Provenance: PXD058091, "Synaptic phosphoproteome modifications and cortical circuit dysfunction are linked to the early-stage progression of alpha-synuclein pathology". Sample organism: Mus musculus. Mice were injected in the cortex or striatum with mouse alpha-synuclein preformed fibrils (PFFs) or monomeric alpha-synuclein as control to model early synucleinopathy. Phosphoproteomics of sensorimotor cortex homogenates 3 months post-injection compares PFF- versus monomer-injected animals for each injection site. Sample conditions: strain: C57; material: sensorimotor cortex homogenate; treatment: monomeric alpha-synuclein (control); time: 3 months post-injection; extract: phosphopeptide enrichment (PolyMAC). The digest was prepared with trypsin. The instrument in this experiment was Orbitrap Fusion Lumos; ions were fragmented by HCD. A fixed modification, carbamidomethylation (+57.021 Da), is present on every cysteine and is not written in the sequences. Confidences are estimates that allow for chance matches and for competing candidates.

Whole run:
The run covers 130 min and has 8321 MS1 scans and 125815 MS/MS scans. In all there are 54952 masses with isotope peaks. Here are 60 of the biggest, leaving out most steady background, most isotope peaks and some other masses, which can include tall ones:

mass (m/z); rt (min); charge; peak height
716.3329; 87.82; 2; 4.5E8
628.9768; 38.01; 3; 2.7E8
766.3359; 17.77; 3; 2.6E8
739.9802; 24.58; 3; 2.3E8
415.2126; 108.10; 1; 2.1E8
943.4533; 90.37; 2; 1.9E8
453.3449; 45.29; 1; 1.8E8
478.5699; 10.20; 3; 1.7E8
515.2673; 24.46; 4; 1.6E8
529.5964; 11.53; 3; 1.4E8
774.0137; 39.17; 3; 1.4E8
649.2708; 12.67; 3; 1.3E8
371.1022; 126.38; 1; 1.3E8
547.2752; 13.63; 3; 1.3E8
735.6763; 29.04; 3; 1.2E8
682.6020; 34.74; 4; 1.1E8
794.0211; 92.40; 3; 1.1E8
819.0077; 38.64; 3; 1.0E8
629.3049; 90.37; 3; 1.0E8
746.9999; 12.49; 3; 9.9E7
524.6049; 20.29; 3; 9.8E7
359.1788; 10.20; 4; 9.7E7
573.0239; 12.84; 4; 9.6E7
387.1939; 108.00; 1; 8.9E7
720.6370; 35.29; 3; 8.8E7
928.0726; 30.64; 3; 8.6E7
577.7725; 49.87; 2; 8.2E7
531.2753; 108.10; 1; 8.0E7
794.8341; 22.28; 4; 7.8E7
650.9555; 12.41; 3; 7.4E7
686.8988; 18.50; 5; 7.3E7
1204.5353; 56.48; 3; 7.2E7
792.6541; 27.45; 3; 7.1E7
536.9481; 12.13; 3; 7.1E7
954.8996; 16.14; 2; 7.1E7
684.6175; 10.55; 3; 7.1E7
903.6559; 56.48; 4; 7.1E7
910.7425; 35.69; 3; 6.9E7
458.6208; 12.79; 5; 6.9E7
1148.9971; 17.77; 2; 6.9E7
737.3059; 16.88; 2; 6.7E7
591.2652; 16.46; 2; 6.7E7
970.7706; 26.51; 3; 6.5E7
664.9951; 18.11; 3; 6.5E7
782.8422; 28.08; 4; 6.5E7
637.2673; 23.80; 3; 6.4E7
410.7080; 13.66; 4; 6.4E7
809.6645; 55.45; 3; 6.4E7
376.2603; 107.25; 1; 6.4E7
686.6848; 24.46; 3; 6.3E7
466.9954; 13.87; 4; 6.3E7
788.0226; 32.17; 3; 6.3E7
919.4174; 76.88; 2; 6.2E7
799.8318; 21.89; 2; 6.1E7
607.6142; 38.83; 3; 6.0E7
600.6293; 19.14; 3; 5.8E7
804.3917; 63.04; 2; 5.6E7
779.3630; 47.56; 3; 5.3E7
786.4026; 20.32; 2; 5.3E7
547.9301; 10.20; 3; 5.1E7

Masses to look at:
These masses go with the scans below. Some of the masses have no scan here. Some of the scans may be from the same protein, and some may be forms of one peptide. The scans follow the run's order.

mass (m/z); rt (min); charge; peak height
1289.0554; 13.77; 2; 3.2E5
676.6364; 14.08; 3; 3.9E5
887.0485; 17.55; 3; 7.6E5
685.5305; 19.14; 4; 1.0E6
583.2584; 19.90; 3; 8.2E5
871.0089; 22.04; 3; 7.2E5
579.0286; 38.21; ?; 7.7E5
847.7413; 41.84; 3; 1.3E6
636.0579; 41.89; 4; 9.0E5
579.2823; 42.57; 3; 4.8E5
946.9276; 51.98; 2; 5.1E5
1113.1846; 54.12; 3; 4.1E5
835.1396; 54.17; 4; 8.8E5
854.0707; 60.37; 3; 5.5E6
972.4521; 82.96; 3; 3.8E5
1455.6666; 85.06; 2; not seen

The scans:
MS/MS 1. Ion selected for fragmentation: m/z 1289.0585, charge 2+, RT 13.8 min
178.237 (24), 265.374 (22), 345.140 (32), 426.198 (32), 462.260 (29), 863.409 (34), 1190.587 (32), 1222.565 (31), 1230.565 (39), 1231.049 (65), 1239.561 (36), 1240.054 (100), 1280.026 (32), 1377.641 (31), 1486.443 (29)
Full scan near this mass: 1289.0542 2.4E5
ID: ETNVS(ph)KEDTDQEEKASNEDVTK with an M+1 precursor, 0.45 / ETNVSKEDT(ph)DQEEKASNEDVTK with an M+1 precursor, 0.10 / anything else, 0.45
These differ only in where the modification sits.
Source protein: PC4 and SFRS1-interacting protein (Psip1, Q99JF8), if the peptide is right
Annotated peaks for the first candidate:
b3: 345.14
b4-H2O: 426.20
y4: 462.26
y8: 863.41
parent-H3PO4²⁺: 1239.56
parent-H3PO4²⁺ 13C: 1240.05
parent-NH3²⁺: 1280.03
y12: 1377.64

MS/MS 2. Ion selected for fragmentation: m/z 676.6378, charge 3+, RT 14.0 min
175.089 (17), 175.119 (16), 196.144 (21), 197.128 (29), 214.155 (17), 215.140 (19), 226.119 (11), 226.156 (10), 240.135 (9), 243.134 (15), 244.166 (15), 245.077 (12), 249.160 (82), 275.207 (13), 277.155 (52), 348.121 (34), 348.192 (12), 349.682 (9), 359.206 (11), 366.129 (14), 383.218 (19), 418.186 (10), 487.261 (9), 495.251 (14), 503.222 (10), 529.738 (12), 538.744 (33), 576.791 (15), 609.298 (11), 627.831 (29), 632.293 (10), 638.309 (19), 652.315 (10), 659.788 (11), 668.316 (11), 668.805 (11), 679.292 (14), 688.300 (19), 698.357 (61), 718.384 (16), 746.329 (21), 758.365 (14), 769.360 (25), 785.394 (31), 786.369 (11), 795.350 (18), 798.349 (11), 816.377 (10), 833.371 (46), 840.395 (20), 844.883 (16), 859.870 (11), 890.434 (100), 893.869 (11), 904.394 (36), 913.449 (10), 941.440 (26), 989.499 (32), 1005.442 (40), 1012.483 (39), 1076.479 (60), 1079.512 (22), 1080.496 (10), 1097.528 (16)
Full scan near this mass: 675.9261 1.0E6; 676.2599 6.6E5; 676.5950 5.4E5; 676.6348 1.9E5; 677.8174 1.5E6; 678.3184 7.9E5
ID: QLSSPNHS(ph)PSQSPNQSPR, 0.70 / QLSS(ph)PNHSPSQSPNQSPR, 0.20
These differ only in where the modification sits.
Source protein: Formin-2 (Fmn2, Q9JL04)
Annotated peaks for the first candidate:
y1: 175.12
a2: 214.16
y6²⁺: 349.68
y3: 359.21
y4: 487.26
b5-H2O: 495.25
b6-H2O: 609.30
y12-H3PO4²⁺: 652.32
y6: 698.36
y7: 785.39
b15-H3PO4²⁺: 786.37
y16-H3PO4²⁺: 844.88
y16²⁺: 893.87
y8: 913.45
y10-H2O: 1079.51
y10-NH3: 1080.50
y10: 1097.53
Likely interfering peptide: YLATASTM(ox)DHAR, charge 2, m/z 676.82; its peaks: b2 277.16, b3 348.19, y3 383.22, y6 746.33, y8 904.39, y9 1005.44, y10 1076.48

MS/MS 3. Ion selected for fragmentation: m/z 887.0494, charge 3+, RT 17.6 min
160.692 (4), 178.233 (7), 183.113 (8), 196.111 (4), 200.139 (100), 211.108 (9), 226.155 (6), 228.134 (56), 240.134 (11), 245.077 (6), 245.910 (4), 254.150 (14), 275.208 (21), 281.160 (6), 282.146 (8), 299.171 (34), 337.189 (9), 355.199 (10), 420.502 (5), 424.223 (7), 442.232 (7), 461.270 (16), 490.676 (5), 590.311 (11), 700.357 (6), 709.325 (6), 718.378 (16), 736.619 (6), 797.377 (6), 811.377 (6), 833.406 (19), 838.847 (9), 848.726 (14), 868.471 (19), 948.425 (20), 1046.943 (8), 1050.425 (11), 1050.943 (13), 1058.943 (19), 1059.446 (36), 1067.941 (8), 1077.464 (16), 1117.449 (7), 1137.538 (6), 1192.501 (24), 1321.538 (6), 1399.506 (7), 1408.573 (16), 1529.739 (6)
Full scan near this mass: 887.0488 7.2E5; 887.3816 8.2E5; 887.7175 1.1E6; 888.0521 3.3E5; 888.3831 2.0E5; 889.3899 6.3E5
ID: NLAKPGVTS(ph)TSDSEDEDDQEGEKK, 0.30 / NLAKPGVTSTS(ph)DSEDEDDQEGEKK, 0.25 / NLAKPGVT(ph)STSDSEDEDDQEGEKK, 0.20 / NLAKPGVTST(ph)SDSEDEDDQEGEKK, 0.15
These differ only in where the modification sits.
Source protein: PC4 and SFRS1-interacting protein (Psip1, Q99JF8)
Annotated peaks for the first candidate:
a2: 200.14
b2-NH3: 211.11
internal KP: 226.16
b2: 228.13
internal ED: 245.08
b5-NH3²⁺: 254.15
y2: 275.21
b3-H2O: 281.16
b3-NH3: 282.15
b3: 299.17
internal PGVT: 355.20
y4: 461.27
y5: 590.31
y6-H2O: 700.36
y6: 718.38
y7: 833.41
y8: 948.43
b20-H3PO4²⁺: 1050.94
y9-H2O: 1059.45
y20-H3PO4²⁺: 1067.94
y9: 1077.46
y10: 1192.50
y11: 1321.54
y12: 1408.57

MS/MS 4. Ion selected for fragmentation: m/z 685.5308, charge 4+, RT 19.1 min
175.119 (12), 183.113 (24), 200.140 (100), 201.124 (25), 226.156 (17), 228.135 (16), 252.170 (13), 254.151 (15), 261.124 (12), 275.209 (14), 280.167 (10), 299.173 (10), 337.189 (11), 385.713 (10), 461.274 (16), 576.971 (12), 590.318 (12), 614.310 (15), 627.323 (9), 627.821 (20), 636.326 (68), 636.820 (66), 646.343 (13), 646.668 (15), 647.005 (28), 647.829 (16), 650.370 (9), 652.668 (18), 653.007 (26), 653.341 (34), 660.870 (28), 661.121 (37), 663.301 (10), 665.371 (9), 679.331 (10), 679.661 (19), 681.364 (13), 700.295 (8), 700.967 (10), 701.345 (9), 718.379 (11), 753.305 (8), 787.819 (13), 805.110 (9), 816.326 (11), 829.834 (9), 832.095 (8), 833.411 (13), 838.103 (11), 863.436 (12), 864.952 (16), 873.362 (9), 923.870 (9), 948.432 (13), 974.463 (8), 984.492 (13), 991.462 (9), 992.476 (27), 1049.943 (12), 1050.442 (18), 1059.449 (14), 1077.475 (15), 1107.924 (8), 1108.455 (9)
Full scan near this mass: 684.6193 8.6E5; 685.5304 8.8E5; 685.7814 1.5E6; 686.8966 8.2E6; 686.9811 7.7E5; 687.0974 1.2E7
ID: NLAKPGVTS(ph)TSDS(ph)EDEDDQEGEKK, 0.25 / NLAKPGVT(ph)STSDS(ph)EDEDDQEGEKK, 0.20 / NLAKPGVTSTS(ph)DS(ph)EDEDDQEGEKK, 0.15 / NLAKPGVTST(ph)SDS(ph)EDEDDQEGEKK, 0.10 / anything else, 0.30
These differ only in where the modification sits.
Source protein: PC4 and SFRS1-interacting protein (Psip1, Q99JF8), if the peptide is right
Annotated peaks for the first candidate:
a2: 200.14
b2: 228.14
b5-NH3²⁺: 254.15
y2: 275.21
b3: 299.17
y4: 461.27
y5: 590.32
y6-NH3: 701.35
y6: 718.38
y13-H3PO4²⁺: 753.31
y7: 833.41
y8: 948.43
y9: 1077.48

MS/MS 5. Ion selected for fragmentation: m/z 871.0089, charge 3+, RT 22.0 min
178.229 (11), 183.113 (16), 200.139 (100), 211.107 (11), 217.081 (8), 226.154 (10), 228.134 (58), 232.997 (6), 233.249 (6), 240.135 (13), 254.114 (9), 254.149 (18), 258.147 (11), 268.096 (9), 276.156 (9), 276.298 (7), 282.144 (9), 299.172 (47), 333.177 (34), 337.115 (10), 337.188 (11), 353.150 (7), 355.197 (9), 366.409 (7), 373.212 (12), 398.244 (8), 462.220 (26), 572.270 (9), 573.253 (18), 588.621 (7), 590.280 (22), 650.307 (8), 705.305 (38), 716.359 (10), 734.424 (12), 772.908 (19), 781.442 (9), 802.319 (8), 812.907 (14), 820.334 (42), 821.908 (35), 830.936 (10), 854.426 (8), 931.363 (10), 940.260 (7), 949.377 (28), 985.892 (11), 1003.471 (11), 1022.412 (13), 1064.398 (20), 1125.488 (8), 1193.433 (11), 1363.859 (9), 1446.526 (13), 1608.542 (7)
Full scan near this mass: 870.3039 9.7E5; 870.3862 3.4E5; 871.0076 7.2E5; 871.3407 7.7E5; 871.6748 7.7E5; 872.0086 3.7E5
ID: NLAKPGVT(ph)S(ph)TSDSEDEDDQEGEK, 0.15 / NLAKPGVT(ph)STS(ph)DSEDEDDQEGEK, 0.15 / NLAKPGVTS(ph)TS(ph)DSEDEDDQEGEK, 0.15 / NLAKPGVT(ph)STSDS(ph)EDEDDQEGEK, 0.10 / anything else, 0.45
These differ only in where the modification sits.
Source protein: PC4 and SFRS1-interacting protein (Psip1, Q99JF8), if the peptide is right
Annotated peaks for the first candidate:
a2: 200.14
b2-NH3: 211.11
internal SE: 217.08
internal KP: 226.15
b2: 228.13
b5-NH3²⁺: 254.15
y2-H2O: 258.15
y2: 276.16
b3-NH3: 282.14
b3: 299.17
y3: 333.18
y4: 462.22
y5-H2O: 572.27
y5-NH3: 573.25
y5: 590.28
y6: 705.31
y7-H2O: 802.32
y7: 820.33
y8-H2O: 931.36
y8: 949.38
y9: 1064.40

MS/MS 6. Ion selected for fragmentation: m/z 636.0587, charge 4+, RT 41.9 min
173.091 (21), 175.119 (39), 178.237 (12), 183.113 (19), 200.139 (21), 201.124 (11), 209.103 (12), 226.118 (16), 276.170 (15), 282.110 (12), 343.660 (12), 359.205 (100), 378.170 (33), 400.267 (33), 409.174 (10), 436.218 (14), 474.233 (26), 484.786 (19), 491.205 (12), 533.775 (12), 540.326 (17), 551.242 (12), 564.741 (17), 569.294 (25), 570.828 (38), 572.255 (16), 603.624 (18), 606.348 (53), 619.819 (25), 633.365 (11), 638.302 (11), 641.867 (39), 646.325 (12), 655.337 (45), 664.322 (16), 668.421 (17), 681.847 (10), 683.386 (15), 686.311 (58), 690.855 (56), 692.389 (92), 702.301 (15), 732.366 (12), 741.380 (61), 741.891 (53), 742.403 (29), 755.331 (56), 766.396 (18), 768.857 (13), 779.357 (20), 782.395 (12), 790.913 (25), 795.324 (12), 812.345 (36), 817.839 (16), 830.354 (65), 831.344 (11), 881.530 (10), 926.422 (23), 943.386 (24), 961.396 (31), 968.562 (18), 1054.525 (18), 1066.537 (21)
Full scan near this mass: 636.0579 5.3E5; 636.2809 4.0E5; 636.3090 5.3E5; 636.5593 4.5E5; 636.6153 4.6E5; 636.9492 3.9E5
ID: QVDTEEAGMVTAATASNVKAS(ph)PKR, 0.99
Source protein: PC4 and SFRS1-interacting protein (Psip1, Q99JF8)
Annotated peaks:
internal TA: 173.09
y1: 175.12
internal VT-H2O: 183.11
a2: 200.14
internal VT: 201.12
y3: 400.27
y9-H3PO4²⁺: 484.79
y9²⁺: 533.78
y5-H3PO4: 540.33
y10²⁺: 569.29
y11-H3PO4²⁺: 570.83
y12-H3PO4²⁺: 606.35
y11²⁺: 619.82
y5: 638.30
y13-H3PO4²⁺: 641.87
y12-H2O²⁺: 646.33
y12²⁺: 655.34
y6-H3PO4: 668.42
y13-H2O²⁺: 681.85
y13²⁺: 690.86
y14-H3PO4²⁺: 692.39
b6: 702.30
y14-H2O²⁺: 732.37
y14²⁺: 741.38
y6: 766.40
y15-NH3²⁺: 782.40
y15²⁺: 790.91
b8-H2O: 812.35
b8: 830.35
y8-H3PO4: 881.53
b9-H2O: 943.39
b9: 961.40
y9-H3PO4: 968.56
y9: 1066.54

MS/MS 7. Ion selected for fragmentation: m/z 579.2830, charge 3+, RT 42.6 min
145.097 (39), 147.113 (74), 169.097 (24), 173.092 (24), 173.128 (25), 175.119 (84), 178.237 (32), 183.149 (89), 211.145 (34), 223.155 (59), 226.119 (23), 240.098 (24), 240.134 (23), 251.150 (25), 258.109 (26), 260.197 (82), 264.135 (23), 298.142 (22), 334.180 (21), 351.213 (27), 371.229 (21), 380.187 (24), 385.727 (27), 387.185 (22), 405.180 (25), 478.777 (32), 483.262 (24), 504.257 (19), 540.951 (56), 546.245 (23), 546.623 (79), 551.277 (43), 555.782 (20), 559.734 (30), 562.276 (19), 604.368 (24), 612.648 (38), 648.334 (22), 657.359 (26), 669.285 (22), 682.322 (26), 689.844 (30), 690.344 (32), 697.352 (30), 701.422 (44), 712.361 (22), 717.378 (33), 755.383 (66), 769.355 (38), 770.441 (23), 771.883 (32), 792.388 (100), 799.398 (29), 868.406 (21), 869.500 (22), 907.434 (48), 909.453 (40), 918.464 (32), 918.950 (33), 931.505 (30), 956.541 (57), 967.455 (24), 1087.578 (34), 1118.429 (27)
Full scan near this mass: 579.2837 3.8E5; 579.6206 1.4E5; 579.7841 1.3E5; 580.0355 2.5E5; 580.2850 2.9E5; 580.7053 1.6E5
ID: KSTSFMSVS(ph)PSKEIK, 0.99
Source protein: DEP domain-containing mTOR-interacting protein (Deptor, Q570Y9)
Annotated peaks:
y1: 147.11
y2: 260.20
y6²⁺: 351.21
y3-H2O: 371.23
y7-H3PO4²⁺: 385.73
b4-NH3: 387.19
y9-H3PO4²⁺: 478.78
parent-H3PO4³⁺: 546.62
b5: 551.28
y5: 604.37
b6: 682.32
b13-H3PO4²⁺: 689.84
b13-H3PO4²⁺ 13C: 690.34
y6: 701.42
y14-H3PO4²⁺: 755.38
b7: 769.36
y7-H3PO4: 770.44
b8: 868.41
y8-H3PO4: 869.50
y9-H3PO4: 956.54
y10-H3PO4: 1087.58

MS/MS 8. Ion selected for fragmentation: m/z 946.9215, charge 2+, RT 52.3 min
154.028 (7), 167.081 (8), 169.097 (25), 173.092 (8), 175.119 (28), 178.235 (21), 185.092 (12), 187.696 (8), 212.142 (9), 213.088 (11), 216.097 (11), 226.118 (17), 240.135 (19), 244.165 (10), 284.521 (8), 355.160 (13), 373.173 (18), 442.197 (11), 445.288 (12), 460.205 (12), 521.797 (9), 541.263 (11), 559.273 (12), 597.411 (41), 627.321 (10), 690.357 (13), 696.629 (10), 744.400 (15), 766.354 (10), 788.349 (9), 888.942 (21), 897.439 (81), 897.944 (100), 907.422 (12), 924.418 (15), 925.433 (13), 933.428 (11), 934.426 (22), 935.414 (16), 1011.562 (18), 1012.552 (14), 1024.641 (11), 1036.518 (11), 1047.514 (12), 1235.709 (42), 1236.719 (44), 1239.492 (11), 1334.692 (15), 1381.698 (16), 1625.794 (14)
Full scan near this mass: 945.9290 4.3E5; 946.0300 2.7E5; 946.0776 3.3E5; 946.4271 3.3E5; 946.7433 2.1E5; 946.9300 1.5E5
ID: not identified

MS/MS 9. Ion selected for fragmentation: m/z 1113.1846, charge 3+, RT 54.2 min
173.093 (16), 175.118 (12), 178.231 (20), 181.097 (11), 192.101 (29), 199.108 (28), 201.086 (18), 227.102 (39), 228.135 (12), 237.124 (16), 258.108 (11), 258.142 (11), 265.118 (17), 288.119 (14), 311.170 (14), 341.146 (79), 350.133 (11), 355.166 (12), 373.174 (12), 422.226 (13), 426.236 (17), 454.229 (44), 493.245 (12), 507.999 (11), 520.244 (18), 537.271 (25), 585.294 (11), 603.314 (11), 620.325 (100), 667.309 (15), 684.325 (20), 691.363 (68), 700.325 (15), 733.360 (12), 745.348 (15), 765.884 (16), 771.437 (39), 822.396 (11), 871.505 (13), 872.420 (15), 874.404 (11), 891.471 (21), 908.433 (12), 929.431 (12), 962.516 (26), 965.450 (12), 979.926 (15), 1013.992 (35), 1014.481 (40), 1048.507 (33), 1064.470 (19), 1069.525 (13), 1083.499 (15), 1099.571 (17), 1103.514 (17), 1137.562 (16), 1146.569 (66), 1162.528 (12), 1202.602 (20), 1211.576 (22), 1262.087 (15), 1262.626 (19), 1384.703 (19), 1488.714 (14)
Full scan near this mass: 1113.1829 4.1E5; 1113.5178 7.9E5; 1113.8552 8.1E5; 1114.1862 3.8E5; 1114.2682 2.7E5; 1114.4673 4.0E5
ID: YTPENLTEPVS(ph)PSASHYGVEHATVAPTSSTK, 0.90
Source protein: Tyrosine-protein kinase Yes (Yes1, Q04736)
Annotated peaks:
a2: 237.12
b2: 265.12
internal PEN: 341.15
internal PTSS: 373.17
y4: 422.23
internal PENL: 454.23
y6: 620.33
y7: 691.36
b6-H2O: 700.33
y15-NH3²⁺: 765.88
y9: 891.47
y10: 962.52
y20²⁺: 1013.99
y21-H3PO4²⁺: 1048.51
y11: 1099.57
y23-H3PO4²⁺: 1146.57
y12-NH3: 1211.58
y14: 1384.70

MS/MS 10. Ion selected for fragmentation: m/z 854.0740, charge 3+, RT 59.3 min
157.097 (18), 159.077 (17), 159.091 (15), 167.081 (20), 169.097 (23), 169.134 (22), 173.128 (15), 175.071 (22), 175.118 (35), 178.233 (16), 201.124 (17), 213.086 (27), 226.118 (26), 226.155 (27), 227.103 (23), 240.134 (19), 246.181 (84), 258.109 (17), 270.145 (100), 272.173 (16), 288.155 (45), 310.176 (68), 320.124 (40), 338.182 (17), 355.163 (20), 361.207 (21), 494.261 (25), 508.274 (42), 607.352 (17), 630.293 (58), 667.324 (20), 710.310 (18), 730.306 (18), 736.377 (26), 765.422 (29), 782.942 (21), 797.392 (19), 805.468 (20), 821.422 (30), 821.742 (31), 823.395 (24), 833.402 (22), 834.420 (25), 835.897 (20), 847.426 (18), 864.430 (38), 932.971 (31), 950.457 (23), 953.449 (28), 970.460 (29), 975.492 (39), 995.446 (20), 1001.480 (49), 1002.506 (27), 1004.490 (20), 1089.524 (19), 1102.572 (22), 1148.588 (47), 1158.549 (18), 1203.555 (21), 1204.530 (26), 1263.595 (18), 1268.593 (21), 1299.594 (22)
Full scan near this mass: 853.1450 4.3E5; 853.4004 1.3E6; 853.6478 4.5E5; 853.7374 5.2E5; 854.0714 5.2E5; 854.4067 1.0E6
ID: SSILES(ph)PKKCSN(deam)GVQQEVFDVK, 0.85 / anything else, 0.15
Source protein: Formin-2 (Fmn2, Q9JL04)
Annotated peaks:
b2: 175.07
y2: 246.18
b3-H2O: 270.15
b3: 288.16
y3: 361.21
y4: 508.27
y5: 607.35
y12-NH3²⁺: 667.32
y6: 736.38
parent-H3PO4³⁺: 821.42
y7-NH3: 847.43
y7: 864.43
y8-NH3: 975.49
y10: 1148.59
b21-H3PO4²⁺: 1158.55

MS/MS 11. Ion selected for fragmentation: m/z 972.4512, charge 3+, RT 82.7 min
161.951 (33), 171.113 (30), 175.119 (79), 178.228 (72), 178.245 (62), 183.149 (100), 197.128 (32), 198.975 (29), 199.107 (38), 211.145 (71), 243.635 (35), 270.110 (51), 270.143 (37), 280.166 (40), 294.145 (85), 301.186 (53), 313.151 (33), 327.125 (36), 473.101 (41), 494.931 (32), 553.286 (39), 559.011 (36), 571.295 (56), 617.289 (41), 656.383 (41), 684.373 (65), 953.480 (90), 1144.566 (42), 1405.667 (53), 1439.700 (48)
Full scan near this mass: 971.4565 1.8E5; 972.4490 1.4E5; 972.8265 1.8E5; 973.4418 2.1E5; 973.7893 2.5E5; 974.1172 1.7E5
ID: LPLCSLPGDPGDGPQTELQRS(ph)PPEFQ, 0.50 / LPLCSLPGDPGDGPQT(ph)ELQRSPPEFQ, 0.10 / anything else, 0.40
These differ only in where the modification sits.
Source protein: Ataxin-7-like protein 3B (Atxn7l3b, Q3UD01), if the peptide is right
Annotated peaks for the first candidate:
a2: 183.15
b2: 211.15
internal PGD: 270.11
y2: 294.15
b5-H2O: 553.29
b5: 571.30
y5: 617.29
a6: 656.38
b6: 684.37
b9: 953.48

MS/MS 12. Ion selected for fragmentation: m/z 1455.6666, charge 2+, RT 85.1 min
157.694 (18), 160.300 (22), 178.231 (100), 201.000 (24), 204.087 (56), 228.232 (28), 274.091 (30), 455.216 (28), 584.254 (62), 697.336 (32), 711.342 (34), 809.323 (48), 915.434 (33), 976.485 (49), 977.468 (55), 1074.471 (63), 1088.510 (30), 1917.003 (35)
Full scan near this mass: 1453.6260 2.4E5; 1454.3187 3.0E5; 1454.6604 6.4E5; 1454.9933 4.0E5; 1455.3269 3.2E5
ID: DPLEEIQPLNDLDESQPPAPGS(ph)PESR, 0.35 / DPLEEIQPLNDLDESQPPAPGSPES(ph)R, 0.25 / anything else, 0.40
These differ only in where the modification sits.
Source protein: Microtubule-associated serine/threonine-protein kinase 3 (Mast3, Q3U214), if the peptide is right
Annotated peaks for the first candidate:
b4: 455.22
b5: 584.25
b6: 697.34
y7-H3PO4: 711.34
y7: 809.32
y10-H3PO4: 976.49
y10: 1074.47

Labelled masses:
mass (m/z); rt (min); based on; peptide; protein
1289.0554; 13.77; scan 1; ETNVS(ph)KEDTDQEEKASNEDVTK with an M+1 precursor (only a guess); Psip1, if the peptide is right
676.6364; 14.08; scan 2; QLSSPNHS(ph)PSQSPNQSPR (site uncertain); Fmn2
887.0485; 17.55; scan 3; NLAKPGVTS(ph)TSDSEDEDDQEGEKK (site uncertain); Psip1
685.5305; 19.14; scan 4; NLAKPGVTS(ph)TSDS(ph)EDEDDQEGEKK (only a guess); Psip1, if the peptide is right
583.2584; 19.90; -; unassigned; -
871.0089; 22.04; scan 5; NLAKPGVT(ph)S(ph)TSDSEDEDDQEGEK (only a guess); Psip1, if the peptide is right
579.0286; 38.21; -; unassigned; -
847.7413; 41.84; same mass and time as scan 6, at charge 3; QVDTEEAGMVTAATASNVKAS(ph)PKR; Psip1
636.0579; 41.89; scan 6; QVDTEEAGMVTAATASNVKAS(ph)PKR; Psip1
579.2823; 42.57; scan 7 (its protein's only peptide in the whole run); KSTSFMSVS(ph)PSKEIK; Deptor (rests on one peptide)
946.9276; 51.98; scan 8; unassigned; -
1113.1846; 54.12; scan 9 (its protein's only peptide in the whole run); YTPENLTEPVS(ph)PSASHYGVEHATVAPTSSTK; Yes1 (rests on one peptide)
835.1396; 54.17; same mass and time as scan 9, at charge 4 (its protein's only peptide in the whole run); YTPENLTEPVS(ph)PSASHYGVEHATVAPTSSTK; Yes1 (rests on one peptide)
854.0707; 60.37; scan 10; SSILES(ph)PKKCSN(deam)GVQQEVFDVK; Fmn2
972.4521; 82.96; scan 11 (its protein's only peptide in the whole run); LPLCSLPGDPGDGPQTELQRS(ph)PPEFQ (uncertain); Atxn7l3b, if the peptide is right (rests on one peptide)
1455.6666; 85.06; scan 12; DPLEEIQPLNDLDESQPPAPGS(ph)PESR (only a guess); Mast3, if the peptide is right

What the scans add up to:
- Scans 2 and 10: 2 peptides of Formin-2 (Fmn2, Q9JL04). These scans cover residues 402-419 and 624-645 of its 1578 residues.
- Scans 3 and 6: 2 peptides of PC4 and SFRS1-interacting protein (Psip1, Q99JF8). These scans cover residues 156-179 and 262-285 of its 528 residues. Scans 1, 4 and 5 may belong here too.